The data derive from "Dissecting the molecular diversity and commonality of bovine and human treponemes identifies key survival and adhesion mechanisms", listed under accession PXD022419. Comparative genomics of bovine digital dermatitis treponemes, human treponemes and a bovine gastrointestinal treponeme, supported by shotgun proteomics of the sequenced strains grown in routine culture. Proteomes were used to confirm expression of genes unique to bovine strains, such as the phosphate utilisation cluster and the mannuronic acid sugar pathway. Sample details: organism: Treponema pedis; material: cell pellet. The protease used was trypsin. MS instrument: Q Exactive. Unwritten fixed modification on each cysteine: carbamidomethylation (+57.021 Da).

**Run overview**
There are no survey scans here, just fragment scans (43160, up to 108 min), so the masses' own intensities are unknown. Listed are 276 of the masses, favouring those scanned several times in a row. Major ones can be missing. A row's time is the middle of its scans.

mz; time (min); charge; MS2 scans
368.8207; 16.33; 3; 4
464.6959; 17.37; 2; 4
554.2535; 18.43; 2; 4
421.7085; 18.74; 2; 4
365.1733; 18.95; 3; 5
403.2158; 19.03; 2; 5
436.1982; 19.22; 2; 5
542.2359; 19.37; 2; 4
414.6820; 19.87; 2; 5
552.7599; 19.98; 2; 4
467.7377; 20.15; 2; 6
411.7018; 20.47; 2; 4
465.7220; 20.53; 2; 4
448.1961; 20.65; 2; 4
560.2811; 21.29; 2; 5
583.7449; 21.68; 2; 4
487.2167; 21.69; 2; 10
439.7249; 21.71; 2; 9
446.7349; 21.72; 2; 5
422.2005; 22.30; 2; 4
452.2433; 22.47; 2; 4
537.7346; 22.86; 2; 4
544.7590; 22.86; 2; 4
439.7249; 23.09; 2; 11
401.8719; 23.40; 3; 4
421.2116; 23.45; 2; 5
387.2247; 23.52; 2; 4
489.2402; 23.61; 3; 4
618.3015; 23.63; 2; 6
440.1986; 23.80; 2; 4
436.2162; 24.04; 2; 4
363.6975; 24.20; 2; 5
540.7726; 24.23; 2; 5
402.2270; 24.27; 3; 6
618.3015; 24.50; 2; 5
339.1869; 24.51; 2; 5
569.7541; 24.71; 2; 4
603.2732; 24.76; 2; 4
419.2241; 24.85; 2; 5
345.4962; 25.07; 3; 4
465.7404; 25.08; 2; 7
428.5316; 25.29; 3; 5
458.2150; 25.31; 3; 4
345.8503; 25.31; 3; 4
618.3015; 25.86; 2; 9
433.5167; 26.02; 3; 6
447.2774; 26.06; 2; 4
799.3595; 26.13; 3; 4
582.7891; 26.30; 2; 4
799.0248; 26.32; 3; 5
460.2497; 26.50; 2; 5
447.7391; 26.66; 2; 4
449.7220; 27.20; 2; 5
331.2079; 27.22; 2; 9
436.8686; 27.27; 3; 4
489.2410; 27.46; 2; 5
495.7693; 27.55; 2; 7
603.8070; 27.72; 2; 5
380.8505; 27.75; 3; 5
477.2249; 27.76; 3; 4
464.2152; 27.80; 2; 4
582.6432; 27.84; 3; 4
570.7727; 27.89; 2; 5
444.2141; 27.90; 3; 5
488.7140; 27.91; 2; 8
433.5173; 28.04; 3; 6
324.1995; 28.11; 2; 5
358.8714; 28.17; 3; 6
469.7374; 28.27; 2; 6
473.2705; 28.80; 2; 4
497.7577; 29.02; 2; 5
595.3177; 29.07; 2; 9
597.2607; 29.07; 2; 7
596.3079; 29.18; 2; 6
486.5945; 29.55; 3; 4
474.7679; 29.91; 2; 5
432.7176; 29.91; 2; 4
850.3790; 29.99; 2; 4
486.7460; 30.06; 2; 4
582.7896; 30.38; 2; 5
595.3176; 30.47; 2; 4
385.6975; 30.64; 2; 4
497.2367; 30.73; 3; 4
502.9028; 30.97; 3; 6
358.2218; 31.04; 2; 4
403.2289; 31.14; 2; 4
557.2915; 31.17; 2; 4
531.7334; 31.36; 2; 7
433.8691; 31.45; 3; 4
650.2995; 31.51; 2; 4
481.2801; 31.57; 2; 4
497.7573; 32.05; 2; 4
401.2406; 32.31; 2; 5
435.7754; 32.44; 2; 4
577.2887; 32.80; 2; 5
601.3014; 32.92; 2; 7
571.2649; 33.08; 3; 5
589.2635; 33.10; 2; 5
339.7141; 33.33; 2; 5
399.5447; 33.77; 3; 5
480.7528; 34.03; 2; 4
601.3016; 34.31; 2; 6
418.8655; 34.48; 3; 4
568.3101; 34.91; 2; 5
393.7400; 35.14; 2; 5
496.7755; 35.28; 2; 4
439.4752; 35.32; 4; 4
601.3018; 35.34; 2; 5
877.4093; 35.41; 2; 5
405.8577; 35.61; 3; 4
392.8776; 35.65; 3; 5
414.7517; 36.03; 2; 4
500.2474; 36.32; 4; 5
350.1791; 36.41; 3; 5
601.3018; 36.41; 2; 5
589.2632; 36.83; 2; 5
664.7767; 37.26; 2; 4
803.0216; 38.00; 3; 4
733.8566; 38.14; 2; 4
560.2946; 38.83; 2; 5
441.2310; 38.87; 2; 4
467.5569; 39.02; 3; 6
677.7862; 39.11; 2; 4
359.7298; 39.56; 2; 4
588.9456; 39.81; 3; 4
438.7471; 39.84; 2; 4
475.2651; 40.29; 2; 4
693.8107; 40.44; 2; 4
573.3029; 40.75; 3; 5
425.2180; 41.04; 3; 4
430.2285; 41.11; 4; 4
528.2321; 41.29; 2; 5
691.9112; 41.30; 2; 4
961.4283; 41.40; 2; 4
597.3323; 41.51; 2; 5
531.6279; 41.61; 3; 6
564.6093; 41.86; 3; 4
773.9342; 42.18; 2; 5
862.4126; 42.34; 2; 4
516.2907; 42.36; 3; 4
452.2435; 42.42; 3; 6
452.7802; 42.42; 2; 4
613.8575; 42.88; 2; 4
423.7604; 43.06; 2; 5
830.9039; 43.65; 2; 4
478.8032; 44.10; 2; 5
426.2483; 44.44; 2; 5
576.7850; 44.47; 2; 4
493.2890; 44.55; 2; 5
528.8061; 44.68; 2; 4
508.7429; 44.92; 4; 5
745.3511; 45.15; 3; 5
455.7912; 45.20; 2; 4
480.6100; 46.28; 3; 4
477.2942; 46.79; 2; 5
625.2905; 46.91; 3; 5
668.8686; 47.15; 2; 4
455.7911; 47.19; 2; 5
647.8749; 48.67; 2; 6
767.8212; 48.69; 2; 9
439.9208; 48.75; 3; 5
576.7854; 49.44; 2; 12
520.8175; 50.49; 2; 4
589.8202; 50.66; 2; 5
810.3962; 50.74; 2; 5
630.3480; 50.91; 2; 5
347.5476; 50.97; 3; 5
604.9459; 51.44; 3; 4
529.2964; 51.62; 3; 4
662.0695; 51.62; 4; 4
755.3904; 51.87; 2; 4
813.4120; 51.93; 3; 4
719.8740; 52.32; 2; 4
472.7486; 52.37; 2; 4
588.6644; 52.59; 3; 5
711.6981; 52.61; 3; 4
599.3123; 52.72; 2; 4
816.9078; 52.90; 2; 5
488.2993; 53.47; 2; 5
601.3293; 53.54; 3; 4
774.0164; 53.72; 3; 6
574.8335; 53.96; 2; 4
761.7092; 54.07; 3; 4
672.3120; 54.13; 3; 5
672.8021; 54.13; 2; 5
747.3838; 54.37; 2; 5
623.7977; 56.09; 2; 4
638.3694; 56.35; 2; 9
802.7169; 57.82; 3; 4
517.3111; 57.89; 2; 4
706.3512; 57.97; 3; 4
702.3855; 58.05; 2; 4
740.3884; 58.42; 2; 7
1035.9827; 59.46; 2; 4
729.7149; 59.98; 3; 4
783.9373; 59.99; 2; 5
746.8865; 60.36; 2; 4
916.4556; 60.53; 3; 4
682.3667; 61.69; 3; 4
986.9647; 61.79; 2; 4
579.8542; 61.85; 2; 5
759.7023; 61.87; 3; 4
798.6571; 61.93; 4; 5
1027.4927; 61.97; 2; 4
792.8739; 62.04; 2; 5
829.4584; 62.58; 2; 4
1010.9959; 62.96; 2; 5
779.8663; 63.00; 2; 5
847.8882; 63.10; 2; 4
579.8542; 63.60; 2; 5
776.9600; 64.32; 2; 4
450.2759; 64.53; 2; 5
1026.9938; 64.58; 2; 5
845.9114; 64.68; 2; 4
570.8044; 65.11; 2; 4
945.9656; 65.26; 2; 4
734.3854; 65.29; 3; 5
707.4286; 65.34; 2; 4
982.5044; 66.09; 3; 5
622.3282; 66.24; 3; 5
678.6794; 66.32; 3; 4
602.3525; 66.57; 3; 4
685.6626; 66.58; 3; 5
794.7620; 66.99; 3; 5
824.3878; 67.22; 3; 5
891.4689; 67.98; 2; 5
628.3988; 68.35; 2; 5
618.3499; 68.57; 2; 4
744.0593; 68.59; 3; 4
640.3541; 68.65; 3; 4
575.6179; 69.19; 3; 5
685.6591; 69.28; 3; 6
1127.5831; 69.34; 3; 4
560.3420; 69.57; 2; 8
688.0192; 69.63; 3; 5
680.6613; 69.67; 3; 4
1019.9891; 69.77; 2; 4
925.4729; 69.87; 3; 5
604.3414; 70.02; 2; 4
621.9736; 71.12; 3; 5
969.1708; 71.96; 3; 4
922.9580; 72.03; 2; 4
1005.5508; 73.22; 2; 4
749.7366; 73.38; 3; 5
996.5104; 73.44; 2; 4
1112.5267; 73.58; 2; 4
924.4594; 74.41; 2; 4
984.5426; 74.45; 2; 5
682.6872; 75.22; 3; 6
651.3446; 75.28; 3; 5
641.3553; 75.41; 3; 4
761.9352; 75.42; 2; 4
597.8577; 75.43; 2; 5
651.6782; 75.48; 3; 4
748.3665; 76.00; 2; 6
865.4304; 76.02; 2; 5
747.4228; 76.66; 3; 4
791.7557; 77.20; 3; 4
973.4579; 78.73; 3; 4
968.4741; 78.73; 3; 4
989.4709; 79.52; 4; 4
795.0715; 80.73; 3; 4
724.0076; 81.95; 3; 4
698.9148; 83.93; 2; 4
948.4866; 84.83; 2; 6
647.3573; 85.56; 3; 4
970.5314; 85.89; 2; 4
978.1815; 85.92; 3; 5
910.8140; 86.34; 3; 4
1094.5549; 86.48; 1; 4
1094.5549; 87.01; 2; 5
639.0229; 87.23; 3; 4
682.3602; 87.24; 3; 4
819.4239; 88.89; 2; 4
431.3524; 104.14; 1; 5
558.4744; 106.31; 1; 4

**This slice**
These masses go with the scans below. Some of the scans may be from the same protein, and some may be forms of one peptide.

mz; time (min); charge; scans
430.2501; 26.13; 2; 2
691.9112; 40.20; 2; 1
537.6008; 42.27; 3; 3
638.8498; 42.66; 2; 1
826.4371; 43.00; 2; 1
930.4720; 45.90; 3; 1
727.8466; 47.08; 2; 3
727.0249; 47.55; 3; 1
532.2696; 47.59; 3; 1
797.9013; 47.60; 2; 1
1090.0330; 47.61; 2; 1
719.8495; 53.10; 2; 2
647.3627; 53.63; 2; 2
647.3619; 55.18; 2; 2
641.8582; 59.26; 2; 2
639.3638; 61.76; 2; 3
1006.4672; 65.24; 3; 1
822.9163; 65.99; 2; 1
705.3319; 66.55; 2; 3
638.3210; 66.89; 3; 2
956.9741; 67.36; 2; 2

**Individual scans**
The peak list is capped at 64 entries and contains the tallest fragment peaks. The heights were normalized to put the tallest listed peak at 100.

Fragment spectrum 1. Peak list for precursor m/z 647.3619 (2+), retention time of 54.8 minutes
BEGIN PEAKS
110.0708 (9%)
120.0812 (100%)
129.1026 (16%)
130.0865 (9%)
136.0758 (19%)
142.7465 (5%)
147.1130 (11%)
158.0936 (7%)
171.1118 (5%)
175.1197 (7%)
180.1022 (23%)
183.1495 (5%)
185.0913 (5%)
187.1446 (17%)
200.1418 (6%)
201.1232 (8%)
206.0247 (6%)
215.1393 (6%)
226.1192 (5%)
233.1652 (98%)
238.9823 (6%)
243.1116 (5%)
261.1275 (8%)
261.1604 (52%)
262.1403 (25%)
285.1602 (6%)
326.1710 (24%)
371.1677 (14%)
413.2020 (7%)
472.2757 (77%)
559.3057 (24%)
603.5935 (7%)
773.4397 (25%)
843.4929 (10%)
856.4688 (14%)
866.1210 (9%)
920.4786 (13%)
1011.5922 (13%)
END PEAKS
Peptide candidates:
1. IFIM[+15.9949]TLSPIDK 65%
2. IFIM[+15.9949]TLSPLDK 30%
From: PTS EIIA type-2 domain-containing protein (HMPREF9195_00897, A0AA87TFD1, Treponema medium)
Peak labels for the leading candidate: 120.0812 -> imm(F); 129.1026 -> y1-H2O; 130.0865 -> y1-NH3; 147.1130 -> y1; 185.0913 -> int. SP; 187.1446 -> int. TL-CO; 201.1232 -> int. LS; 215.1393 -> int. TL; 233.1652 -> a2; 261.1275 -> int. IM[+15.9949]; 261.1604 -> b2; 262.1403 -> y2; 326.1710 -> int. PID; 413.2020 -> int. SPID; 472.2757 -> y4; 559.3057 -> y5; 773.4397 -> y7; 920.4786 -> y8

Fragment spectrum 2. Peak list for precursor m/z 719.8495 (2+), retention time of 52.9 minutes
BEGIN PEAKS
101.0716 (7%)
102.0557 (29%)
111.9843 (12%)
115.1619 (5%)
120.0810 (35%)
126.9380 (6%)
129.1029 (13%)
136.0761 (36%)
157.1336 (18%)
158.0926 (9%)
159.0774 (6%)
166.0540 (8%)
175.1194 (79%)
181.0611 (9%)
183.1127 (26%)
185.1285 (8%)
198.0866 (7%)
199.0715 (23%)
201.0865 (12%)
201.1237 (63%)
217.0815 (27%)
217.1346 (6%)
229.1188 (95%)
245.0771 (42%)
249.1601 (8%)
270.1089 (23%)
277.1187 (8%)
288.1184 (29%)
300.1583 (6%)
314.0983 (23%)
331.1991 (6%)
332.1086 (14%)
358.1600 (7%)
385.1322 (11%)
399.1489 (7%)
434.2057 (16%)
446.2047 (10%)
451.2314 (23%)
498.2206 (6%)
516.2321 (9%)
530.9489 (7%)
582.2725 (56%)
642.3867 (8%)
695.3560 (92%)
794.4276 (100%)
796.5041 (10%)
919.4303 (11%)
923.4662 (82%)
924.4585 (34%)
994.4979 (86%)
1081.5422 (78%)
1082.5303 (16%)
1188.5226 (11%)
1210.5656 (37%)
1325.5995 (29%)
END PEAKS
Peptide candidates:
1. LDESAEVIMFER 99%
From: Coenzyme A disulfide reductase (TPE_2679, S6A585, Treponema pedis)
Peak labels: 102.0557 -> imm(E); 120.0810 -> imm(F); 158.0926 -> y1-NH3; 159.0774 -> int. SA; 175.1194 -> y1; 199.0715 -> int. ES-H2O; 201.0865 -> int. AE; 201.1237 -> a2; 217.0815 -> int. ES; 229.1188 -> b2; 245.0771 -> int. DE; 270.1089 -> int. ESA-H2O; 277.1187 -> int. FE; 288.1184 -> int. ESA; 300.1583 -> int. AEV; 314.0983 -> int. DES-H2O; 332.1086 -> int. DES; 358.1600 -> b3; 434.2057 -> y3-NH3; 451.2314 -> y3; 498.2206 -> b5-H2O; 516.2321 -> b5; 582.2725 -> y4; 695.3560 -> y5; 794.4276 -> y6; 923.4662 -> y7; 994.4979 -> y8; 1081.5422 -> y9; 1210.5656 -> y10; 1325.5995 -> y11

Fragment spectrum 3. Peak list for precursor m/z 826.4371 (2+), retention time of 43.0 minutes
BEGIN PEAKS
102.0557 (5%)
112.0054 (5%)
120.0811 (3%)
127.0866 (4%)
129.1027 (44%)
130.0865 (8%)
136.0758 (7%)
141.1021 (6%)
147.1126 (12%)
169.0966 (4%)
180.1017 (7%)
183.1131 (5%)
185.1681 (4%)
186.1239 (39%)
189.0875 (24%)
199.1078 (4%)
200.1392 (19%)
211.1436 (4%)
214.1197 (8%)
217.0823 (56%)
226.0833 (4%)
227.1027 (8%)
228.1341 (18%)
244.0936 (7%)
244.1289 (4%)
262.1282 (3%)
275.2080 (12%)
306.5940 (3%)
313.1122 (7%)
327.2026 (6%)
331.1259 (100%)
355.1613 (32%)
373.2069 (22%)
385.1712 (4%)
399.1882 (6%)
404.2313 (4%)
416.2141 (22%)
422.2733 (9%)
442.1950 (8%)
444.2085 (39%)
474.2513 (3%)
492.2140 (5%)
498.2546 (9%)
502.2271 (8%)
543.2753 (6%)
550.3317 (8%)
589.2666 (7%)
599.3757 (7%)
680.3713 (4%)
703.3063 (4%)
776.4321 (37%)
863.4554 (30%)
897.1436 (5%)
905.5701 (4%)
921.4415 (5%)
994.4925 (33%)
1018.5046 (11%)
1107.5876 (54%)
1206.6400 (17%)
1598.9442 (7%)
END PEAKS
Peptide candidates:
1. SENLVLMSPEQFKK as its M+2 isotope 99%
From: Coenzyme A disulfide reductase (TPE_2679, S6A585, Treponema pedis)
Peak labels: 102.0557 -> imm(E); 120.0811 -> imm(F); 129.1027 -> y1-H2O; 130.0865 -> y1-NH3; 147.1126 -> y1; 189.0875 -> a2; 199.1078 -> int. PE-CO; 200.1392 -> int. NL-CO; 217.0823 -> b2; 226.0833 -> int. EN-H2O; 227.1027 -> int. PE; 228.1341 -> int. NL; 244.0936 -> int. EN; 275.2080 -> y2; 313.1122 -> b3-H2O; 327.2026 -> int. NLV; 331.1259 -> b3; 355.1613 -> int. PEQ; 404.2313 -> int. QFK; 416.2141 -> a4; 422.2733 -> y3; 442.1950 -> int. SPEQ; 444.2085 -> b4; 502.2271 -> int. PEQF; 543.2753 -> b5; 550.3317 -> y4; 776.4321 -> y6; 863.4554 -> y7; 994.4925 -> y8; 1107.5876 -> y9; 1206.6400 -> y10

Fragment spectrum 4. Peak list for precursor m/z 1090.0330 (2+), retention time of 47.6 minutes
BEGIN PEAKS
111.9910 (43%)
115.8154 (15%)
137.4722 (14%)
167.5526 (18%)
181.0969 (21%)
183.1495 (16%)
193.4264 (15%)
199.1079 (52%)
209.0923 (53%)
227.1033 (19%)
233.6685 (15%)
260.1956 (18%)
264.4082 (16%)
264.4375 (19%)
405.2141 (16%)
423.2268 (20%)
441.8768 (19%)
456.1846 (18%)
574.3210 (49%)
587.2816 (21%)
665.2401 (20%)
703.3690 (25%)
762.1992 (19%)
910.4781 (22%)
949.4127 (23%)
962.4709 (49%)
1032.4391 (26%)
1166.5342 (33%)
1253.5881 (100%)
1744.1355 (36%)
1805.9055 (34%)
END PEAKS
Peptide candidates:
1. EPITGGSGNISGFSATEAENLK 90%
From: Protein translocase subunit SecD (secD, S5ZWP1, Treponema pedis)
Peak labels: 199.1079 -> a2; 209.0923 -> b2-H2O; 227.1033 -> b2; 260.1956 -> y2; 405.2141 -> int. ISGF; 423.2268 -> b4-H2O; 574.3210 -> y5; 703.3690 -> y6; 962.4709 -> y9; 1253.5881 -> y12

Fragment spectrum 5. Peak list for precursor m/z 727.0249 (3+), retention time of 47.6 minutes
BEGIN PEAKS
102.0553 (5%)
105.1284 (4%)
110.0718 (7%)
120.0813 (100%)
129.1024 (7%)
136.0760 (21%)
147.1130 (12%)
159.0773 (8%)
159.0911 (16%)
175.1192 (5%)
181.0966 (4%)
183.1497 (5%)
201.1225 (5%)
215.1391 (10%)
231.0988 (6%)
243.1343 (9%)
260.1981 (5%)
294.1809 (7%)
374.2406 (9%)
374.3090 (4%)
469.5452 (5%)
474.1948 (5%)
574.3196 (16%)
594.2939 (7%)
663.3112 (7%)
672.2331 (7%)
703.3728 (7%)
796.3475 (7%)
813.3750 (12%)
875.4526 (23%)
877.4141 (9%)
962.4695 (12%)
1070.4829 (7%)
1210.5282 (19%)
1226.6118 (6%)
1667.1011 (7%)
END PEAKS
The same neutral mass as scan 4, at another charge and at about the same time. Shared peaks include that scan's y2, y5, y6 and y9.
Peptide candidates:
1. EPITGGSGNISGFSATEAENLK 90%
From: Protein translocase subunit SecD (secD, S5ZWP1, Treponema pedis)
Peak labels: 102.0553 -> a1; 120.0813 -> imm(F); 129.1024 -> y1-H2O; 147.1130 -> y1; 159.0773 -> int. TG; 201.1225 -> int. IS; 215.1391 -> int. IT; 231.0988 -> int. TE; 260.1981 -> y2; 374.2406 -> y3; 574.3196 -> y5; 703.3728 -> y6; 796.3475 -> b9-NH3; 813.3750 -> b9; 875.4526 -> y8; 962.4695 -> y9

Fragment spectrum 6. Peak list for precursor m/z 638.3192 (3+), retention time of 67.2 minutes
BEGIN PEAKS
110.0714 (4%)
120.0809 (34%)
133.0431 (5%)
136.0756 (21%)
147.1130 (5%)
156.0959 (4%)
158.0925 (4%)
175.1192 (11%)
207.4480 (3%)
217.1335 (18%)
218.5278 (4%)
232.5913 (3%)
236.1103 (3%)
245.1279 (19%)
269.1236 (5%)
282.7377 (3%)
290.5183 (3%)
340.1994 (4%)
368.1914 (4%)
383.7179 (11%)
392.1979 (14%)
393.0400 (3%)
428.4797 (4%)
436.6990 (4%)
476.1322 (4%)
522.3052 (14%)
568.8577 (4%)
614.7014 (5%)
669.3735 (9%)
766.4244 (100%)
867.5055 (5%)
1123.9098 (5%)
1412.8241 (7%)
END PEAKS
Peptide candidates:
1. GPNVSFSNCALPFFLSR 90%
From: Coenzyme A disulfide reductase (TPE_2679, S6A585, Treponema pedis)
Peak labels: 120.0809 -> imm(F); 133.0431 -> imm(C(cam)); 158.0925 -> y1-NH3; 175.1192 -> y1; 245.1279 -> y2-NH3; 269.1236 -> b3; 340.1994 -> a4; 368.1914 -> b4; 383.7179 -> y6++; 392.1979 -> int. PFF; 522.3052 -> y4; 669.3735 -> y5; 766.4244 -> y6

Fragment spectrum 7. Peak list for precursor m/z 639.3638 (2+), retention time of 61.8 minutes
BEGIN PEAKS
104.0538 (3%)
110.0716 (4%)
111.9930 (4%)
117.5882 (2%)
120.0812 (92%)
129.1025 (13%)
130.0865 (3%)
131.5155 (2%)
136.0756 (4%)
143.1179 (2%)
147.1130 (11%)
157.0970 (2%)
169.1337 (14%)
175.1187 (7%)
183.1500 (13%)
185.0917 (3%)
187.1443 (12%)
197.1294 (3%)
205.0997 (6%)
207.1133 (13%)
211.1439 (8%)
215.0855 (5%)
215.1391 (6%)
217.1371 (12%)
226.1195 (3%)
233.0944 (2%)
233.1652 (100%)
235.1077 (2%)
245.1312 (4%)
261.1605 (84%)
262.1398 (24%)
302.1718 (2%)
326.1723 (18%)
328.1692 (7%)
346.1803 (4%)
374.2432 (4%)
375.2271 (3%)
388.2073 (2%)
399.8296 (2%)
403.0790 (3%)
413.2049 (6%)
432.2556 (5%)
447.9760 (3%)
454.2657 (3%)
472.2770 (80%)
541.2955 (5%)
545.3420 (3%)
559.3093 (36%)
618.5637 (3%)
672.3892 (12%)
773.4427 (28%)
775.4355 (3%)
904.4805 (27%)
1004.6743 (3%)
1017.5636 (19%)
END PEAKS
Peptide candidates:
1. IFIMTLSPIDK 65%
2. IFIMTLSPLDK 30%
From: PTS EIIA type-2 domain-containing protein (HMPREF9195_00897, A0AA87TFD1, Treponema medium)
Peak labels for the leading candidate: 104.0538 -> imm(M); 120.0812 -> imm(F); 129.1025 -> y1-H2O; 130.0865 -> y1-NH3; 147.1130 -> y1; 157.0970 -> int. SP-CO; 183.1500 -> int. PI-CO; 185.0917 -> int. SP; 187.1443 -> int. TL-CO; 197.1294 -> int. TL-H2O; 205.0997 -> int. MT-CO; 211.1439 -> int. PI; 215.0855 -> int. MT-H2O; 215.1391 -> int. TL; 217.1371 -> int. IM-CO; 233.0944 -> int. MT; 233.1652 -> a2; 245.1312 -> int. IM; 261.1605 -> b2; 262.1398 -> y2; 302.1718 -> int. TLS; 326.1723 -> int. PID; 328.1692 -> int. IMT-H2O; 346.1803 -> int. IMT; 374.2432 -> b3; 375.2271 -> y3; 413.2049 -> int. SPID; 454.2657 -> y4-H2O; 472.2770 -> y4; 541.2955 -> y5-H2O; 559.3093 -> y5; 672.3892 -> y6; 773.4427 -> y7; 904.4805 -> y8; 1017.5636 -> y9

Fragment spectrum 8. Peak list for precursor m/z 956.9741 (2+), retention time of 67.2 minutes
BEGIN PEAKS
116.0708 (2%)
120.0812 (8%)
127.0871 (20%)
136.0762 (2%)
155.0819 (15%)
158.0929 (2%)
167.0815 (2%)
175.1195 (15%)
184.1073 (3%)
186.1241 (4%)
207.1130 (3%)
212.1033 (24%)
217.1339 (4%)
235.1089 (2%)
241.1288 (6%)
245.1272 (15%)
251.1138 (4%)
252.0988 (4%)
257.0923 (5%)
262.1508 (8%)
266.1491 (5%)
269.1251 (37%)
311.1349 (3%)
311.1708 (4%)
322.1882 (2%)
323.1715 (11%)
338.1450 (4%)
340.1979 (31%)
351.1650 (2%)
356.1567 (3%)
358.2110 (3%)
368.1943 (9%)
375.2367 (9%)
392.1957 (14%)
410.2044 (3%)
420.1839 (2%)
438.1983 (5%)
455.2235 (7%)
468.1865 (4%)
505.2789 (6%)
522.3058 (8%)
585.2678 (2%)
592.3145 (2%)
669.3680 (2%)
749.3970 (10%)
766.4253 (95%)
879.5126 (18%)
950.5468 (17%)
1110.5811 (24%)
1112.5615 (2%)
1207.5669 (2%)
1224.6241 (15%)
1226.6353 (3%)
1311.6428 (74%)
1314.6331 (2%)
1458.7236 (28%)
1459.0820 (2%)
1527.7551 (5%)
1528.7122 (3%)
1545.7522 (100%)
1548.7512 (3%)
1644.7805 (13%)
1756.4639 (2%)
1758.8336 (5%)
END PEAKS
The same neutral mass as scan 6, at another charge and at about the same time. Recurring here: that scan's b3, b4, y1, y4, y5 and y6.
Peptide candidates:
1. GPNVSFSNCALPFFLSR 99%
From: Coenzyme A disulfide reductase (TPE_2679, S6A585, Treponema pedis)
Peak labels: 120.0812 -> imm(F); 127.0871 -> a2; 155.0819 -> b2; 158.0929 -> y1-NH3; 175.1195 -> y1; 184.1073 -> int. PN-CO; 207.1130 -> int. SF-CO; 212.1033 -> int. PN; 235.1089 -> int. SF; 241.1288 -> a3; 245.1272 -> y2-NH3; 251.1138 -> b3-H2O; 252.0988 -> b3-NH3; 262.1508 -> y2; 269.1251 -> b3; 311.1708 -> int. PNV; 340.1979 -> a4; 351.1650 -> b4-NH3; 358.2110 -> y3-NH3; 368.1943 -> b4; 375.2367 -> y3; 392.1957 -> int. PFF; 438.1983 -> b5-NH3; 455.2235 -> b5; 505.2789 -> y4-NH3; 522.3058 -> y4; 585.2678 -> b6-NH3; 592.3145 -> int. PFFLS; 669.3680 -> y5; 749.3970 -> y6-NH3; 766.4253 -> y6; 879.5126 -> y7; 950.5468 -> y8; 1110.5811 -> y9; 1224.6241 -> y10; 1311.6428 -> y11; 1458.7236 -> y12; 1527.7551 -> y13-H2O; 1528.7122 -> y13-NH3; 1545.7522 -> y13

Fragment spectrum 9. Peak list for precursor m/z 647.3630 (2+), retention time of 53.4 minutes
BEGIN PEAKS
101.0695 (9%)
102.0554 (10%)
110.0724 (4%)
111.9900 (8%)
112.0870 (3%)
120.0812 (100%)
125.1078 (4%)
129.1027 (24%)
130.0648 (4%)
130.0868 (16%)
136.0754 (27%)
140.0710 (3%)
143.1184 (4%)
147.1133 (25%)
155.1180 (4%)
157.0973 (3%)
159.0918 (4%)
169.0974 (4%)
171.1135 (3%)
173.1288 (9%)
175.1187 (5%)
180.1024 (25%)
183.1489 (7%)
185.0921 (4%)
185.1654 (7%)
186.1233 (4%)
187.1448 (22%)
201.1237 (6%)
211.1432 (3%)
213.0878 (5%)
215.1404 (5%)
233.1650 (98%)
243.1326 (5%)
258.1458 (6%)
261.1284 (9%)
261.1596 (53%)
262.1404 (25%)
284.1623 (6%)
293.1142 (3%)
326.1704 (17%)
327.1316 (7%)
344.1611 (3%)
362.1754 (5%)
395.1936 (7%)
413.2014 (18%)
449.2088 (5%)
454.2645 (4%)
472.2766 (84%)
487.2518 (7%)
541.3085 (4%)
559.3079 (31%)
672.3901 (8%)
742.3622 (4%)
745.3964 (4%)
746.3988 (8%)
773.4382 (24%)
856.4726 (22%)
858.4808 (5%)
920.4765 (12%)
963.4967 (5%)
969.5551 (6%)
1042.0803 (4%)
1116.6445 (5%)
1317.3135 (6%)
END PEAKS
Peptide candidates:
1. IFIM[+15.9949]TLSPIDK 65%
2. IFIM[+15.9949]TLSPLDK 30%
From: PTS EIIA type-2 domain-containing protein (HMPREF9195_00897, A0AA87TFD1, Treponema medium)
Peak labels for the leading candidate: 120.0812 -> imm(F); 129.1027 -> y1-H2O; 130.0868 -> y1-NH3; 147.1133 -> y1; 157.0973 -> int. SP-CO; 173.1288 -> int. LS-CO; 183.1489 -> int. PI-CO; 185.0921 -> int. SP; 187.1448 -> int. TL-CO; 201.1237 -> int. LS; 211.1432 -> int. PI; 215.1404 -> int. TL; 233.1650 -> a2; 261.1284 -> int. IM[+15.9949]; 261.1596 -> b2; 262.1404 -> y2; 326.1704 -> int. PID; 344.1611 -> int. IM[+15.9949]T-H2O; 362.1754 -> int. IM[+15.9949]T; 413.2014 -> int. SPID; 449.2088 -> int. M[+15.9949]TLS; 454.2645 -> y4-H2O; 472.2766 -> y4; 559.3079 -> y5; 672.3901 -> y6; 773.4382 -> y7; 856.4726 -> y8-CH4SO; 920.4765 -> y8; 969.5551 -> y9-CH4SO

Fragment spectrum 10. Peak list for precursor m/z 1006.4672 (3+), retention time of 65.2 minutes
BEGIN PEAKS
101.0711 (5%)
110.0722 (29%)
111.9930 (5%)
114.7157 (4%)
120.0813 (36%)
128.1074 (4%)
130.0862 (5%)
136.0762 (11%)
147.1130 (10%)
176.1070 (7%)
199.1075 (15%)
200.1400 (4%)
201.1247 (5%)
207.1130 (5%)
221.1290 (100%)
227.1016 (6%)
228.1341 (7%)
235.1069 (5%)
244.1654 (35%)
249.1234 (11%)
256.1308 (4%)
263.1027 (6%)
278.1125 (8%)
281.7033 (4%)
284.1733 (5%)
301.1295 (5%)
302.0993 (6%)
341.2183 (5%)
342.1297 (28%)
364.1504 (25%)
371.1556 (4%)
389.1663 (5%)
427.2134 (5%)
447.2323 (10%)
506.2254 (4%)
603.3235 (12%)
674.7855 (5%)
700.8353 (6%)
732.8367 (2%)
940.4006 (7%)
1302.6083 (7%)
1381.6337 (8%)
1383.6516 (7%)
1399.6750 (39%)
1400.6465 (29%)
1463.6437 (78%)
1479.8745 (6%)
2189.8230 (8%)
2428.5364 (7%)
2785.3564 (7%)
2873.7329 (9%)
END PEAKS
Peptide candidates:
1. TFDADYNLLDSSVIPEDCM[+15.9949]VLGVYHK 90%
From: Protein translocase subunit SecD (secD, S5ZWP1, Treponema pedis)
Peak labels: 110.0722 -> imm(H); 120.0813 -> imm(F); 130.0862 -> y1-NH3; 136.0762 -> imm(Y); 147.1130 -> y1; 199.1075 -> int. PE-CO; 200.1400 -> int. NL-CO; 221.1290 -> a2; 227.1016 -> int. PE; 228.1341 -> int. NL; 235.1069 -> int. FD-CO; 249.1234 -> b2; 263.1027 -> int. FD; 278.1125 -> int. YN; 284.1733 -> y2; 301.1295 -> int. YH; 302.0993 -> int. DAD; 341.2183 -> int. NLL; 342.1297 -> int. PED; 364.1504 -> b3; 389.1663 -> int. DSSV; 447.2323 -> y3; 506.2254 -> int. DYNL; 603.3235 -> y5; 940.4006 -> b8; 1302.6083 -> y11-CH4SO; 1399.6750 -> y12-CH4SO; 1463.6437 -> y12

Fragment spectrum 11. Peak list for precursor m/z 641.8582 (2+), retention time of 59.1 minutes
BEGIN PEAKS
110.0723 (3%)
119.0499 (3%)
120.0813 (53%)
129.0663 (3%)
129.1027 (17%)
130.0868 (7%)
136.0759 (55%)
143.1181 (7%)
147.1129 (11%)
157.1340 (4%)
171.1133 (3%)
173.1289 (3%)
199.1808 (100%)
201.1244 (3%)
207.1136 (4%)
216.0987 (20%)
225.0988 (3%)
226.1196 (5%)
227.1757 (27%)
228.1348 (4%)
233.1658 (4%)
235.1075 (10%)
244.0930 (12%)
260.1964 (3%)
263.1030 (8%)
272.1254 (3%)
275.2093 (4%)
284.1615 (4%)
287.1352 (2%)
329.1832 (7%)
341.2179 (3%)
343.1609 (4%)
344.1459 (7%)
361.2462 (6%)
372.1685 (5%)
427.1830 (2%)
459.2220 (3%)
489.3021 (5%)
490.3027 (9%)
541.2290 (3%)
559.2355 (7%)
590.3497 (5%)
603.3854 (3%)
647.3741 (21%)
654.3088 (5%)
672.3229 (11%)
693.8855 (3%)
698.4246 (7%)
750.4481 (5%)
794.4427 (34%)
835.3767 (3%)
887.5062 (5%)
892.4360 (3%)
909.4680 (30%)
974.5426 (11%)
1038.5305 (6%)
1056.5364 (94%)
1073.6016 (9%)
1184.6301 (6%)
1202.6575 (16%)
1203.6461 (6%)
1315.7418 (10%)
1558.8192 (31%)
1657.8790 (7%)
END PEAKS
Peptide candidates:
1. LIFDFGTQTLK 99%
From: Protein translocase subunit SecD (secD, S5ZWP1, Treponema pedis)
Peak labels: 120.0813 -> imm(F); 129.1027 -> y1-H2O; 130.0868 -> y1-NH3; 147.1129 -> y1; 199.1808 -> a2; 227.1757 -> b2; 235.1075 -> int. FD-CO; 260.1964 -> y2; 263.1030 -> int. FD; 287.1352 -> int. GTQ; 361.2462 -> y3; 489.3021 -> y4; 590.3497 -> y5; 647.3741 -> y6; 794.4427 -> y7; 892.4360 -> y8-NH3; 909.4680 -> y8; 1038.5305 -> y9-H2O; 1056.5364 -> y9
Probably co-isolated: TNIDDIYAVGDAIEVSHFITNKK/4 at m/z 641.58, with 216.0987 -> b2; 275.2093 -> y2; 329.1832 -> b3; 559.2355 -> b5; 603.3854 -> y5; 672.3229 -> b6; 750.4481 -> y6; 887.5062 -> y7; 974.5426 -> y8; 1202.6575 -> y10; 1315.7418 -> y11; 1558.8192 -> y14

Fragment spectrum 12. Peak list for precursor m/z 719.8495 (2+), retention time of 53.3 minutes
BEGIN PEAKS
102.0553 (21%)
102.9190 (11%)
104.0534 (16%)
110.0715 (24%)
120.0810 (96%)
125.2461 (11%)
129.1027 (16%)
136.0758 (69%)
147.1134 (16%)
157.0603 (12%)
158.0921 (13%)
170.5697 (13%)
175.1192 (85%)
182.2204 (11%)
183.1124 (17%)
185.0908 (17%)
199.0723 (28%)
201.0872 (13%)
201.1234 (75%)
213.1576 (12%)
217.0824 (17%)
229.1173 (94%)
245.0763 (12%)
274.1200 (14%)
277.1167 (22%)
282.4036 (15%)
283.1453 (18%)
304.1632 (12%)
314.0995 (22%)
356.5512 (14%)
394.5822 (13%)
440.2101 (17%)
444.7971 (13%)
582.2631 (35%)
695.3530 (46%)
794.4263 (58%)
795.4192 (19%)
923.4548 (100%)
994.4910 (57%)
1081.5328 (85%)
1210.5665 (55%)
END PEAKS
The same precursor as scan 2 and at about the same time. Recurring here: that scan's y1, y4, y5, y6, y7, y8, y9 and y10.
Peptide candidates:
1. LDESAEVIMFER 99%
From: Coenzyme A disulfide reductase (TPE_2679, S6A585, Treponema pedis)
Peak labels: 102.0553 -> imm(E); 104.0534 -> imm(M); 120.0810 -> imm(F); 158.0921 -> y1-NH3; 175.1192 -> y1; 199.0723 -> int. ES-H2O; 201.0872 -> int. AE; 201.1234 -> a2; 213.1576 -> int. VI; 217.0824 -> int. ES; 229.1173 -> b2; 245.0763 -> int. DE; 277.1167 -> int. FE; 304.1632 -> y2; 582.2631 -> y4; 695.3530 -> y5; 794.4263 -> y6; 923.4548 -> y7; 994.4910 -> y8; 1081.5328 -> y9; 1210.5665 -> y10

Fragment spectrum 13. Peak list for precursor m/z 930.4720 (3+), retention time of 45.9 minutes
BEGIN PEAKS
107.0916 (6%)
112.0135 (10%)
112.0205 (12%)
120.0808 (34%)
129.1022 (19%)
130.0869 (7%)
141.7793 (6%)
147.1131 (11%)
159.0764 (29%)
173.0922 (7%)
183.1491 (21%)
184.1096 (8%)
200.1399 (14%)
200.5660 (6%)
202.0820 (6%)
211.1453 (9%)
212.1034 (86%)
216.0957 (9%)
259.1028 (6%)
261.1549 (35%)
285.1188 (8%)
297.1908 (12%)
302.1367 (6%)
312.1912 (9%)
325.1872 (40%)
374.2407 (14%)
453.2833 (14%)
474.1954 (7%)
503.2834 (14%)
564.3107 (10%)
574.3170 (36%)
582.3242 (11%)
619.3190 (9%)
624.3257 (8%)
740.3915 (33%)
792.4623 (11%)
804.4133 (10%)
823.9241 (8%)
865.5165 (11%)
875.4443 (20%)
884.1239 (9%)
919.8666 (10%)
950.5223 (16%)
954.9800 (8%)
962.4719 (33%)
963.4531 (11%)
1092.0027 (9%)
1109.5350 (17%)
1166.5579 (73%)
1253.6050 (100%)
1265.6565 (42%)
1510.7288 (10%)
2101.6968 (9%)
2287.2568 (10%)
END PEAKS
Compared with scan 5, the neutral mass is about 610.34 Da heavier. The peaks in common include scan 5's y1, y3, y5, y8 and y9.
Peptide candidates:
1. SAPNIKEPITGGSGNISGFSATEAENLK 90%
From: Protein translocase subunit SecD (secD, S5ZWP1, Treponema pedis)
Peak labels: 120.0808 -> imm(F); 129.1022 -> y1-H2O; 130.0869 -> y1-NH3; 147.1131 -> y1; 159.0764 -> b2; 173.0922 -> int. AT; 183.1491 -> int. PI-CO; 184.1096 -> int. PN-CO; 202.0820 -> int. GGS; 211.1453 -> int. PI; 212.1034 -> int. PN; 216.0957 -> int. TGG; 259.1028 -> int. SGN; 312.1912 -> int. PIT; 325.1872 -> int. PNI; 374.2407 -> y3; 453.2833 -> int. PNIK; 503.2834 -> y4; 574.3170 -> y5; 582.3242 -> int. PNIKE; 740.3915 -> b7; 804.4133 -> y7; 875.4443 -> y8; 950.5223 -> b9; 962.4719 -> y9; 1109.5350 -> y10; 1166.5579 -> y11; 1253.6050 -> y12

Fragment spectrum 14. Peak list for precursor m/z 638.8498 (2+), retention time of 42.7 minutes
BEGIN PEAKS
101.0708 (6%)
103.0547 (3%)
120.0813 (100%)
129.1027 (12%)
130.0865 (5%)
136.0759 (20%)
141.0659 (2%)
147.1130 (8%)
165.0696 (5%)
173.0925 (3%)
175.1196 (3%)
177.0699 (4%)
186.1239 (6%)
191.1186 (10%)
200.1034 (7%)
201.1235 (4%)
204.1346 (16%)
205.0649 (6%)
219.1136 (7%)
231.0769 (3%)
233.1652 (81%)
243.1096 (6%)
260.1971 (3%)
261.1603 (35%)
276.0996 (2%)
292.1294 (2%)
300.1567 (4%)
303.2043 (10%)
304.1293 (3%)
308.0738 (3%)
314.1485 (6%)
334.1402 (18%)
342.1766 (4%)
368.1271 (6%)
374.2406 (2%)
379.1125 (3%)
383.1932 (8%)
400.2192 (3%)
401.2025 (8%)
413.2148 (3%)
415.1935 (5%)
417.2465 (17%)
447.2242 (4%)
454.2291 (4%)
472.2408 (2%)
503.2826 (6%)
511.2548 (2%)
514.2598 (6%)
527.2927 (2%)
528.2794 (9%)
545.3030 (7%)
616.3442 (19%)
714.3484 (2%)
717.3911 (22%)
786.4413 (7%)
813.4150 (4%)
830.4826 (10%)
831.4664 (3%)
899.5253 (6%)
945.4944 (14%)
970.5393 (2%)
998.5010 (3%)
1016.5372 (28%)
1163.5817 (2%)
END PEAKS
Peptide candidates:
1. IFADLTAQNVGK 99%
From: Protein translocase subunit SecD (secD, S5ZWP1, Treponema pedis)
Peak labels: 101.0708 -> imm(Q); 120.0813 -> imm(F); 129.1027 -> y1-H2O; 130.0865 -> y1-NH3; 147.1130 -> y1; 173.0925 -> int. TA; 186.1239 -> y2-H2O; 191.1186 -> int. FA-CO; 200.1034 -> int. AQ; 204.1346 -> y2; 219.1136 -> int. FA; 233.1652 -> a2; 243.1096 -> int. QN; 261.1603 -> b2; 300.1567 -> int. ADL; 303.2043 -> y3; 314.1485 -> int. AQN; 334.1402 -> int. FAD; 342.1766 -> int. QNV; 400.2192 -> y4-NH3; 401.2025 -> int. ADLT; 413.2148 -> int. AQNV; 415.1935 -> int. TAQN; 417.2465 -> y4; 447.2242 -> b4; 528.2794 -> y5-NH3; 545.3030 -> y5; 616.3442 -> y6; 717.3911 -> y7; 830.4826 -> y8; 945.4944 -> y9; 1016.5372 -> y10

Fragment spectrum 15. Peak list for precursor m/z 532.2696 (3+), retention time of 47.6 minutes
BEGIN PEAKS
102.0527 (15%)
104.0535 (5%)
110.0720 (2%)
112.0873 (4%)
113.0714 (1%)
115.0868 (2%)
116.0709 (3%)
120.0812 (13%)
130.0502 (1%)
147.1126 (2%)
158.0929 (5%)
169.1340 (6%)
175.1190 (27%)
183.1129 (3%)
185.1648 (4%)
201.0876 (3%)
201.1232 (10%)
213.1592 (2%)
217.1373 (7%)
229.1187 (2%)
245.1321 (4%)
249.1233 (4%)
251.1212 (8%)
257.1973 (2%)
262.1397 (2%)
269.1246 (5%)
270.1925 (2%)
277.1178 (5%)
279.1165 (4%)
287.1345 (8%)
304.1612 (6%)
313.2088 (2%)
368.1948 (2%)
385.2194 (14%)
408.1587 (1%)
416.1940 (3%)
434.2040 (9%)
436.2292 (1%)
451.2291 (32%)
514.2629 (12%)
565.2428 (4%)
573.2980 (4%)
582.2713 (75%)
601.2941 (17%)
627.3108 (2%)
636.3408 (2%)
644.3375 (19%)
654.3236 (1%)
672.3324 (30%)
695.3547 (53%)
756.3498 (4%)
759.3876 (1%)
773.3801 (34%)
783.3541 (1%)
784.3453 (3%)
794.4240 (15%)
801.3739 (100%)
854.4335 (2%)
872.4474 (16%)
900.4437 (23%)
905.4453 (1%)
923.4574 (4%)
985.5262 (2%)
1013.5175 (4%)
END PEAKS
Relative to scan 2, the neutral mass is about 156.10 Da heavier. Shared peaks include that scan's y1, y3, y4, y5, y6 and y7. Moved by the same mass: scan 2's b2 to 385.2194 (b3 here), b3 to 514.2629 (b4 here), b5 to 672.3324 (b6 here).
Peptide candidates:
1. RLDESAEVIMFER 99%
From: Coenzyme A disulfide reductase (TPE_2679, S6A585, Treponema pedis)
Peak labels: 104.0535 -> imm(M); 112.0873 -> imm(R-NH3); 120.0812 -> imm(F); 158.0929 -> y1-NH3; 175.1190 -> y1; 185.1648 -> int. VI-CO; 201.0876 -> int. AE; 201.1232 -> int. LD-CO; 213.1592 -> int. VI; 217.1373 -> int. IM-CO; 229.1187 -> int. LD; 245.1321 -> int. IM; 249.1233 -> b4-NH3++; 251.1212 -> int. MF-CO; 270.1925 -> b2; 277.1178 -> int. FE; 279.1165 -> int. MF; 287.1345 -> y2-NH3; 304.1612 -> y2; 368.1948 -> b3-NH3; 385.2194 -> b3; 408.1587 -> int. MFE; 434.2040 -> y3-NH3; 451.2291 -> y3; 514.2629 -> b4; 565.2428 -> y4-NH3; 573.2980 -> a5; 582.2713 -> y4; 601.2941 -> b5; 644.3375 -> a6; 654.3236 -> b6-H2O; 672.3324 -> b6; 695.3547 -> y5; 773.3801 -> a7; 784.3453 -> b7-NH3; 794.4240 -> y6; 801.3739 -> b7; 872.4474 -> a8; 900.4437 -> b8; 923.4574 -> y7; 985.5262 -> a9; 1013.5175 -> b9

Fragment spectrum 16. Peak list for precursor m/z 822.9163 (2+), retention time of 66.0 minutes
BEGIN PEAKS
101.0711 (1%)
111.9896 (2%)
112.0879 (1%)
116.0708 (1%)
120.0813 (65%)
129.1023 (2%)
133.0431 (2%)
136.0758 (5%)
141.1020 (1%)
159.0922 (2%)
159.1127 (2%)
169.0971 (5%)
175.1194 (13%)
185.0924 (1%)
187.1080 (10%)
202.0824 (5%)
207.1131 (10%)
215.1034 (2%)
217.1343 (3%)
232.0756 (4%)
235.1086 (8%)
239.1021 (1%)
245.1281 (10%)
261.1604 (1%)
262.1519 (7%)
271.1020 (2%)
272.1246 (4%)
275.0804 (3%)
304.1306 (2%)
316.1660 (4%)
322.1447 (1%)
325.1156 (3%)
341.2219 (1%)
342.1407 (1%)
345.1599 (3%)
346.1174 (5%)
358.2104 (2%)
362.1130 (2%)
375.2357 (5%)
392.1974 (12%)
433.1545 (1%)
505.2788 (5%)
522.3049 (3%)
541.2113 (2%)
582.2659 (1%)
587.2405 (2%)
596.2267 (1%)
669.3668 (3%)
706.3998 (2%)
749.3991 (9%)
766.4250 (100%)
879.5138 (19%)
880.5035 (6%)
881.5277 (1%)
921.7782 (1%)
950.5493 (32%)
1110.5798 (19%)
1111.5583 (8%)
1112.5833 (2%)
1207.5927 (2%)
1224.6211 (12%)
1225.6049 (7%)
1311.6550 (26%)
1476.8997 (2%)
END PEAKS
Relative to scan 8, the neutral mass is about 268.12 Da lighter. The peaks in common include scan 8's y3, y4, y6, y7, y8, y9, y10 and y11. Shifted by that mass: scan 8's b5 to 187.1080 (b2 here).
Peptide candidates:
1. VSFSNCALPFFLSR 99%
From: Coenzyme A disulfide reductase (TPE_2679, S6A585, Treponema pedis)
Peak labels: 112.0879 -> imm(R-NH3); 120.0813 -> imm(F); 133.0431 -> imm(C(cam)); 159.1127 -> a2; 169.0971 -> b2-H2O; 175.1194 -> y1; 187.1080 -> b2; 202.0824 -> int. SN; 207.1131 -> int. SF-CO; 232.0756 -> int. CA; 235.1086 -> int. SF; 245.1281 -> y2-NH3; 261.1604 -> int. FL; 262.1519 -> y2; 275.0804 -> int. NC; 316.1660 -> b3-H2O; 345.1599 -> int. CAL; 346.1174 -> int. NCA; 358.2104 -> y3-NH3; 362.1130 -> int. SNC; 375.2357 -> y3; 392.1974 -> int. PFF; 433.1545 -> int. SNCA; 505.2788 -> y4-NH3; 522.3049 -> y4; 749.3991 -> y6-NH3; 766.4250 -> y6; 879.5138 -> y7; 950.5493 -> y8; 1110.5798 -> y9; 1207.5927 -> y10-NH3; 1224.6211 -> y10; 1311.6550 -> y11

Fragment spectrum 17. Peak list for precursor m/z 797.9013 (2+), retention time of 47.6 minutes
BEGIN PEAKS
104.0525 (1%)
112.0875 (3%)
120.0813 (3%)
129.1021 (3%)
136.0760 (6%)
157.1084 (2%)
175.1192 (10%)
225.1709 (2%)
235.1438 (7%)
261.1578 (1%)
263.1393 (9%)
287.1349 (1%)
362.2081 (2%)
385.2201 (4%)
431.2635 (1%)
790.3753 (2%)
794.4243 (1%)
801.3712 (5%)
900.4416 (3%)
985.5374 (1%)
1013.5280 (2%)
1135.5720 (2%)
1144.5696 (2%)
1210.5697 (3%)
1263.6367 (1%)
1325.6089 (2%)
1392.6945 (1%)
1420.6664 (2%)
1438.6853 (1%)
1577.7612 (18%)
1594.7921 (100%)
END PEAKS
The same neutral mass as scan 15, in a different charge state and at about the same time. The peaks in common include scan 15's b3, b7, b8, b9, y1 and y6.
Peptide candidates:
1. RLDESAEVIMFER 99%
From: Coenzyme A disulfide reductase (TPE_2679, S6A585, Treponema pedis)
Peak labels: 104.0525 -> imm(M); 112.0875 -> imm(R-NH3); 120.0813 -> imm(F); 157.1084 -> y1-H2O; 175.1192 -> y1; 287.1349 -> y2-NH3; 385.2201 -> b3; 794.4243 -> y6; 801.3712 -> b7; 900.4416 -> b8; 985.5374 -> a9; 1013.5280 -> b9; 1144.5696 -> b10; 1210.5697 -> y10; 1325.6089 -> y11; 1420.6664 -> b12; 1438.6853 -> y12; 1594.7921 -> p

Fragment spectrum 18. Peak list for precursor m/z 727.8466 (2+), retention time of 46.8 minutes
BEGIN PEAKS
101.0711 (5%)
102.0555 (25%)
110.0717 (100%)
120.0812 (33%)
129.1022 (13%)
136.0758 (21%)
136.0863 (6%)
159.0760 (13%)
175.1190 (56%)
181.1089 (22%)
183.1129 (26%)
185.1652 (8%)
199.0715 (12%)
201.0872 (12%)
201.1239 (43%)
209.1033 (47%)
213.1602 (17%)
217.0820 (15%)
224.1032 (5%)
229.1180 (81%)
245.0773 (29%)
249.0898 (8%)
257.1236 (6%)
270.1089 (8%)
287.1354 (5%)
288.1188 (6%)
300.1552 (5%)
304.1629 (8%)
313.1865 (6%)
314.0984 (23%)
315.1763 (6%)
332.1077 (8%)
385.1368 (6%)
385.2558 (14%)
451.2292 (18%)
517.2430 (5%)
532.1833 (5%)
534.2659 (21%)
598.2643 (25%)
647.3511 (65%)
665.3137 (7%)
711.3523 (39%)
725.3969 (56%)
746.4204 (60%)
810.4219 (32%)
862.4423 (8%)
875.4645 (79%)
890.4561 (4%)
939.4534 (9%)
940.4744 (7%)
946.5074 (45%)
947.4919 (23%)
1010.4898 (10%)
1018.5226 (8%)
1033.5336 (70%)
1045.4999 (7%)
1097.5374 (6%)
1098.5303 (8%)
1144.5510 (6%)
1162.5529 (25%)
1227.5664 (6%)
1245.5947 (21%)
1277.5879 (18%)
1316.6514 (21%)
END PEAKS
Against scan 2, the neutral mass is about 15.99 Da heavier. Shared peaks include that scan's b2, y1 and y3. Moved by the same mass: that scan's y4 to 598.2643, y5 to 711.3523, y6 to 810.4219, y7 to 939.4534, y8 to 1010.4898.
Peptide candidates:
1. LDESAEVIM[+15.9949]FER 99%
From: Coenzyme A disulfide reductase (TPE_2679, S6A585, Treponema pedis)
Peak labels: 102.0555 -> imm(E); 120.0812 -> imm(F); 175.1190 -> y1; 201.1239 -> a2; 229.1180 -> b2; 270.1089 -> int. ESA-H2O; 287.1354 -> y2-NH3; 288.1188 -> int. ESA; 300.1552 -> int. AEV; 304.1629 -> y2; 314.0984 -> int. DES-H2O; 332.1077 -> int. DES; 451.2292 -> y3; 534.2659 -> y4-CH4SO; 598.2643 -> y4; 647.3511 -> y5-CH4SO; 711.3523 -> y5; 746.4204 -> y6-CH4SO; 810.4219 -> y6; 875.4645 -> y7-CH4SO; 939.4534 -> y7; 1010.4898 -> y8; 1033.5336 -> y9-CH4SO; 1097.5374 -> y9

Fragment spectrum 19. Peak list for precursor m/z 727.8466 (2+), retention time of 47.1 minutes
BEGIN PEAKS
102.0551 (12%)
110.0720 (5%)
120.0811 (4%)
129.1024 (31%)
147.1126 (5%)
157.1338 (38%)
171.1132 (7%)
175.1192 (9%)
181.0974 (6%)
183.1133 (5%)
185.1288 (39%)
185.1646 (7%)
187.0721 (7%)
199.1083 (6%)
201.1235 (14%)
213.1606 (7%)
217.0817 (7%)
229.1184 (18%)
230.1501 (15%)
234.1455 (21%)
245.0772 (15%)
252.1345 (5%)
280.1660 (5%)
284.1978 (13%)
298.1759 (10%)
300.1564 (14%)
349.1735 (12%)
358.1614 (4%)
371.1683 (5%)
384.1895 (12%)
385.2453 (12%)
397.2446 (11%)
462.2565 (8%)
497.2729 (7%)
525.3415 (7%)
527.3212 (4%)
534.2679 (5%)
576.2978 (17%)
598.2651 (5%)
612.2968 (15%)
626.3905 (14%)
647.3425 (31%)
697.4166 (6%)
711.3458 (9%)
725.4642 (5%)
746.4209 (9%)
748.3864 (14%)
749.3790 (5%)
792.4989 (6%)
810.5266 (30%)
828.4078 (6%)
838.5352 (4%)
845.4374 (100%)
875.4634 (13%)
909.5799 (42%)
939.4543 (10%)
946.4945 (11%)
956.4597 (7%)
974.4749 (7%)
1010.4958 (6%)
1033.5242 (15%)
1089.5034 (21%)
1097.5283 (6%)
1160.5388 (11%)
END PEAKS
Same precursor as scan 18 and at about the same time. Shared peaks include scan 18's b2, y1, y4, y5, y7, y8 and y9.
Peptide candidates:
1. LDESAEVIM[+15.9949]FER 90%
From: Coenzyme A disulfide reductase (TPE_2679, S6A585, Treponema pedis)
Peak labels: 102.0551 -> imm(E); 120.0811 -> imm(F); 175.1192 -> y1; 201.1235 -> a2; 229.1184 -> b2; 358.1614 -> b3; 534.2679 -> y4-CH4SO; 598.2651 -> y4; 711.3458 -> y5; 746.4209 -> y6-CH4SO; 875.4634 -> y7-CH4SO; 939.4543 -> y7; 946.4945 -> y8-CH4SO; 1010.4958 -> y8; 1033.5242 -> y9-CH4SO; 1097.5283 -> y9
Probably co-isolated: ALVTKPSIVLADEPTANLDSK/3 at m/z 728.07, with 147.1126 -> y1; 185.1288 -> b2; 234.1455 -> y2; 284.1978 -> b3; 349.1735 -> y3; 385.2453 -> b4; 462.2565 -> y4; 576.2978 -> y5; 748.3864 -> y7; 845.4374 -> y8; 909.5799 -> b9; 974.4749 -> y9; 1089.5034 -> y10; 1160.5388 -> y11

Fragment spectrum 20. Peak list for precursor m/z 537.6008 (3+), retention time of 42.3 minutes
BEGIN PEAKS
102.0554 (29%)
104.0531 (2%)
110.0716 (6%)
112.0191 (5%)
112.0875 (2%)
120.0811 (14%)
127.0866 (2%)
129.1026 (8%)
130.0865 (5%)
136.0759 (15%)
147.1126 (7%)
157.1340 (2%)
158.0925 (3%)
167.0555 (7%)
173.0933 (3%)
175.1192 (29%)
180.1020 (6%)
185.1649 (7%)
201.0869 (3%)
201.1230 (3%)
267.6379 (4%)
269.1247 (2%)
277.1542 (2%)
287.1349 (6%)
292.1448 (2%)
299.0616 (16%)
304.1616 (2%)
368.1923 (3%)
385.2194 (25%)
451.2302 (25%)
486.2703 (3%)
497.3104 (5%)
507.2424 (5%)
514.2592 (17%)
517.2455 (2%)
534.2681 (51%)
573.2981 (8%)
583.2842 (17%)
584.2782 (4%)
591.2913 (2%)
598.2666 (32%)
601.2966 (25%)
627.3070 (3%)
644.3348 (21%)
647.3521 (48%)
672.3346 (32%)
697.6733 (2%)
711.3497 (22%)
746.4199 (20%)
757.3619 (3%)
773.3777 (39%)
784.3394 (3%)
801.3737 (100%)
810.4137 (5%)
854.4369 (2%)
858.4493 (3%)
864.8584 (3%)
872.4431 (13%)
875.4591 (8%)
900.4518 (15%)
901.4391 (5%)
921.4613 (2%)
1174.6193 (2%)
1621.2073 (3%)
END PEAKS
Compared with scan 17, this peptide measures about 15.99 Da heavier. Shared peaks include scan 17's b3, b7 and y1. Moved by the same mass: that scan's y6 to 810.4137.
Peptide candidates:
1. RLDESAEVIM[+15.9949]FER 99%
From: Coenzyme A disulfide reductase (TPE_2679, S6A585, Treponema pedis)
Peak labels: 102.0554 -> imm(E); 104.0531 -> imm(M); 112.0875 -> imm(R-NH3); 120.0811 -> imm(F); 127.0866 -> b2-NH3++; 158.0925 -> y1-NH3; 173.0933 -> int. AE-CO; 175.1192 -> y1; 201.0869 -> int. AE; 287.1349 -> y2-NH3; 292.1448 -> b5-H2O++; 304.1616 -> y2; 368.1923 -> b3-NH3; 385.2194 -> b3; 451.2302 -> y3; 486.2703 -> a4; 514.2592 -> b4; 534.2681 -> y4-CH4SO; 573.2981 -> a5; 583.2842 -> b5-H2O; 598.2666 -> y4; 601.2966 -> b5; 644.3348 -> a6; 647.3521 -> y5-CH4SO; 672.3346 -> b6; 711.3497 -> y5; 746.4199 -> y6-CH4SO; 773.3777 -> a7; 801.3737 -> b7; 810.4137 -> y6; 875.4591 -> y7-CH4SO

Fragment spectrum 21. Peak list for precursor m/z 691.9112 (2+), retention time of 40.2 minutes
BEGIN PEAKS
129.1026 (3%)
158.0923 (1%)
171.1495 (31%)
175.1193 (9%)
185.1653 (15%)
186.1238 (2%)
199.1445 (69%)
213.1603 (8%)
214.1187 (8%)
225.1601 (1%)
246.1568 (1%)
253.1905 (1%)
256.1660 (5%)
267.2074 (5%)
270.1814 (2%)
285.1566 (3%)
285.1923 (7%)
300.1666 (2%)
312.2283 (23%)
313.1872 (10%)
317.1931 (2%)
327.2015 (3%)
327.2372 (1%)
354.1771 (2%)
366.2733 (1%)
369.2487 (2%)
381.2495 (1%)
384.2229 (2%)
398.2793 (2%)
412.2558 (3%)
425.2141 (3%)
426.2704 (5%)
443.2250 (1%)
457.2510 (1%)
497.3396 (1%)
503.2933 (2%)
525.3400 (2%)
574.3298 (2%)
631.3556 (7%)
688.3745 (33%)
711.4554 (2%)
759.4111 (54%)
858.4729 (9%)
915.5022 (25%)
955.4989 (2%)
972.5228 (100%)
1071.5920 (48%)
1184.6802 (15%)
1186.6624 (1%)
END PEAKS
Peptide candidates:
1. VVIVGGVAGGASVAAR 99%
From: Coenzyme A disulfide reductase (TPE_2679, S6A585, Treponema pedis)
Peak labels: 158.0923 -> y1-NH3; 171.1495 -> a2; 175.1193 -> y1; 185.1653 -> int. VI-CO; 199.1445 -> b2; 213.1603 -> int. VI; 214.1187 -> int. VGG; 246.1568 -> y2; 270.1814 -> int. IVG; 285.1566 -> int. GGVA; 300.1666 -> y3-NH3; 312.2283 -> b3; 313.1872 -> int. VGGV; 317.1931 -> y3; 327.2015 -> int. IVGG; 369.2487 -> int. VIVG; 503.2933 -> y5; 525.3400 -> b6; 574.3298 -> y6; 631.3556 -> y7; 688.3745 -> y8; 759.4111 -> y9; 858.4729 -> y10; 915.5022 -> y11; 955.4989 -> y12-NH3; 972.5228 -> y12; 1071.5920 -> y13; 1184.6802 -> y14

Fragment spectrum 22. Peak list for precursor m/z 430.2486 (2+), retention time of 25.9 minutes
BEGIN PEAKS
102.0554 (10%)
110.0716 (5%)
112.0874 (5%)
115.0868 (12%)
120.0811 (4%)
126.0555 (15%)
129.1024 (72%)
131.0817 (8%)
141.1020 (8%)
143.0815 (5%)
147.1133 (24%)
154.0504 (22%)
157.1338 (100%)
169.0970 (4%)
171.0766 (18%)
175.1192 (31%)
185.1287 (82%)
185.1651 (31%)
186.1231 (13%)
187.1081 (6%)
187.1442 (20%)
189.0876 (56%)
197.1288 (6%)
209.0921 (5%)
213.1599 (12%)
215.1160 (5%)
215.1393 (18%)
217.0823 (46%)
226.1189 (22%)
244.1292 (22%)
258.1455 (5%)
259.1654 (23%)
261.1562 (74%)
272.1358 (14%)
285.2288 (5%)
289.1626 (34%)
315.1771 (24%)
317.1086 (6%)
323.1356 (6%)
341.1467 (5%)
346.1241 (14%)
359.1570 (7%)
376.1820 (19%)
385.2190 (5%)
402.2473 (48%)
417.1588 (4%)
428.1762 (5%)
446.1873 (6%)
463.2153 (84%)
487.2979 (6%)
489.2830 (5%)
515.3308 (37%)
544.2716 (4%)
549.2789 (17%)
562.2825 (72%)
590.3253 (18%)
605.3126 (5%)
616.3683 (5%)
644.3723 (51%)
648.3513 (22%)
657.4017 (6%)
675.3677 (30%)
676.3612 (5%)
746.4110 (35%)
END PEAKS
Peptide candidates:
1. LAIVSDNK 98%
From: Protein translocase subunit SecD (secD, S5ZWP1, Treponema pedis)
Peak labels: 129.1024 -> y1-H2O; 147.1133 -> y1; 157.1338 -> a2; 169.0970 -> int. VS-H2O; 185.1287 -> b2; 185.1651 -> int. IV-CO; 187.1081 -> int. VS; 213.1599 -> int. IV; 244.1292 -> y2-NH3; 261.1562 -> y2; 317.1086 -> int. SDN; 359.1570 -> y3-NH3; 376.1820 -> y3; 446.1873 -> y4-NH3; 463.2153 -> y4; 544.2716 -> y5-H2O; 562.2825 -> y5; 675.3677 -> y6; 746.4110 -> y7
Probably co-isolated: SEEILGGR/2 at m/z 430.73, with 175.1192 -> y1; 217.0823 -> b2; 289.1626 -> y3; 346.1241 -> b3; 402.2473 -> y4; 515.3308 -> y5; 644.3723 -> y6

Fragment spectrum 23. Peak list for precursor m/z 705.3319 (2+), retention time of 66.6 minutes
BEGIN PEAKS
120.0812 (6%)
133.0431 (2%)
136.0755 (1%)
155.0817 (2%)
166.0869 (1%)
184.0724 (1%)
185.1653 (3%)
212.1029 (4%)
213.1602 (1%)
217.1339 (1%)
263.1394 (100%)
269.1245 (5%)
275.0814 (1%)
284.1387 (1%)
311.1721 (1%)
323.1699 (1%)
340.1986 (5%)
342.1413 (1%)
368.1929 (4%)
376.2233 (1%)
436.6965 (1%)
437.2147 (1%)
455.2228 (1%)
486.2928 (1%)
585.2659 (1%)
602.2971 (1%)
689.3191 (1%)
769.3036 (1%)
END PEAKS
Relative to scan 8, the neutral mass is about 503.28 Da lighter. Shared peaks include scan 8's b2, b3, b4 and b5. Shifted by that mass: that scan's y5 to 166.0869 (y1 here), y6 to 263.1394 (y2 here), y7 to 376.2233 (y3 here).
Peptide candidates:
1. GPNVSFSNCALPF 99%
From: Coenzyme A disulfide reductase (TPE_2679, S6A585, Treponema pedis)
Peak labels: 120.0812 -> imm(F); 133.0431 -> imm(C(cam)); 155.0817 -> b2; 166.0869 -> y1; 212.1029 -> int. PN; 263.1394 -> y2; 269.1245 -> b3; 275.0814 -> int. NC; 311.1721 -> int. PNV; 340.1986 -> a4; 368.1929 -> b4; 376.2233 -> y3; 437.2147 -> b5-H2O; 455.2228 -> b5; 585.2659 -> b6-NH3; 602.2971 -> b6; 689.3191 -> b7

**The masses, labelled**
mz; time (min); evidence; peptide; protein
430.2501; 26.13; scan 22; LAIVSDNK; secD
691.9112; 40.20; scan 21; VVIVGGVAGGASVAAR; Coenzyme A disulfide reductase (S6A585)
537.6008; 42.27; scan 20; RLDESAEVIM[+15.9949]FER; Coenzyme A disulfide reductase (S6A585)
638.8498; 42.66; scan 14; IFADLTAQNVGK; secD
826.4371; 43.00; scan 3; SENLVLMSPEQFKK as its M+2 isotope; Coenzyme A disulfide reductase (S6A585)
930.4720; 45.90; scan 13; SAPNIKEPITGGSGNISGFSATEAENLK; secD
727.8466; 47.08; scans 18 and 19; LDESAEVIM[+15.9949]FER; Coenzyme A disulfide reductase (S6A585)
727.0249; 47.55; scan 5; EPITGGSGNISGFSATEAENLK; secD
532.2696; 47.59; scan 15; RLDESAEVIMFER; Coenzyme A disulfide reductase (S6A585)
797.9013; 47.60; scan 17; RLDESAEVIMFER; Coenzyme A disulfide reductase (S6A585)
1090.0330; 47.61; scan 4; EPITGGSGNISGFSATEAENLK; secD
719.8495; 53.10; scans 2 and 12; LDESAEVIMFER; Coenzyme A disulfide reductase (S6A585)
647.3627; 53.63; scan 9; IFIM[+15.9949]TLSPIDK (I or L uncertain); PTS EIIA type-2 domain-containing protein (A0AA87TFD1)
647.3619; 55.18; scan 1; IFIM[+15.9949]TLSPIDK (I or L uncertain); PTS EIIA type-2 domain-containing protein (A0AA87TFD1)
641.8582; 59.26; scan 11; LIFDFGTQTLK; secD
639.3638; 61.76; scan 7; IFIMTLSPIDK (I or L uncertain); PTS EIIA type-2 domain-containing protein (A0AA87TFD1)
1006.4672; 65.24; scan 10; TFDADYNLLDSSVIPEDCM[+15.9949]VLGVYHK; secD
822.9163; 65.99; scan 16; VSFSNCALPFFLSR; Coenzyme A disulfide reductase (S6A585)
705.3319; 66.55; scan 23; GPNVSFSNCALPF; Coenzyme A disulfide reductase (S6A585)
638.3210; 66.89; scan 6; GPNVSFSNCALPFFLSR; Coenzyme A disulfide reductase (S6A585)
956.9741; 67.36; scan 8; GPNVSFSNCALPFFLSR; Coenzyme A disulfide reductase (S6A585)

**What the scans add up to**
- Scans 2, 3, 6, 8, 12, 15, 16, 17, 18, 19, 20, 21 and 23: 7 peptides of Coenzyme A disulfide reductase (TPE_2679, S6A585, Treponema pedis). These scans cover residues 5-20, 23-52 and 57-70 of its 565 residues.
- Scans 4, 5, 10, 11, 13, 14 and 22: 6 peptides of Protein translocase subunit SecD (secD, S5ZWP1, Treponema pedis). These scans cover residues 259-284, 339-350, 352-359, 362-389 and 566-576 of its 590 residues.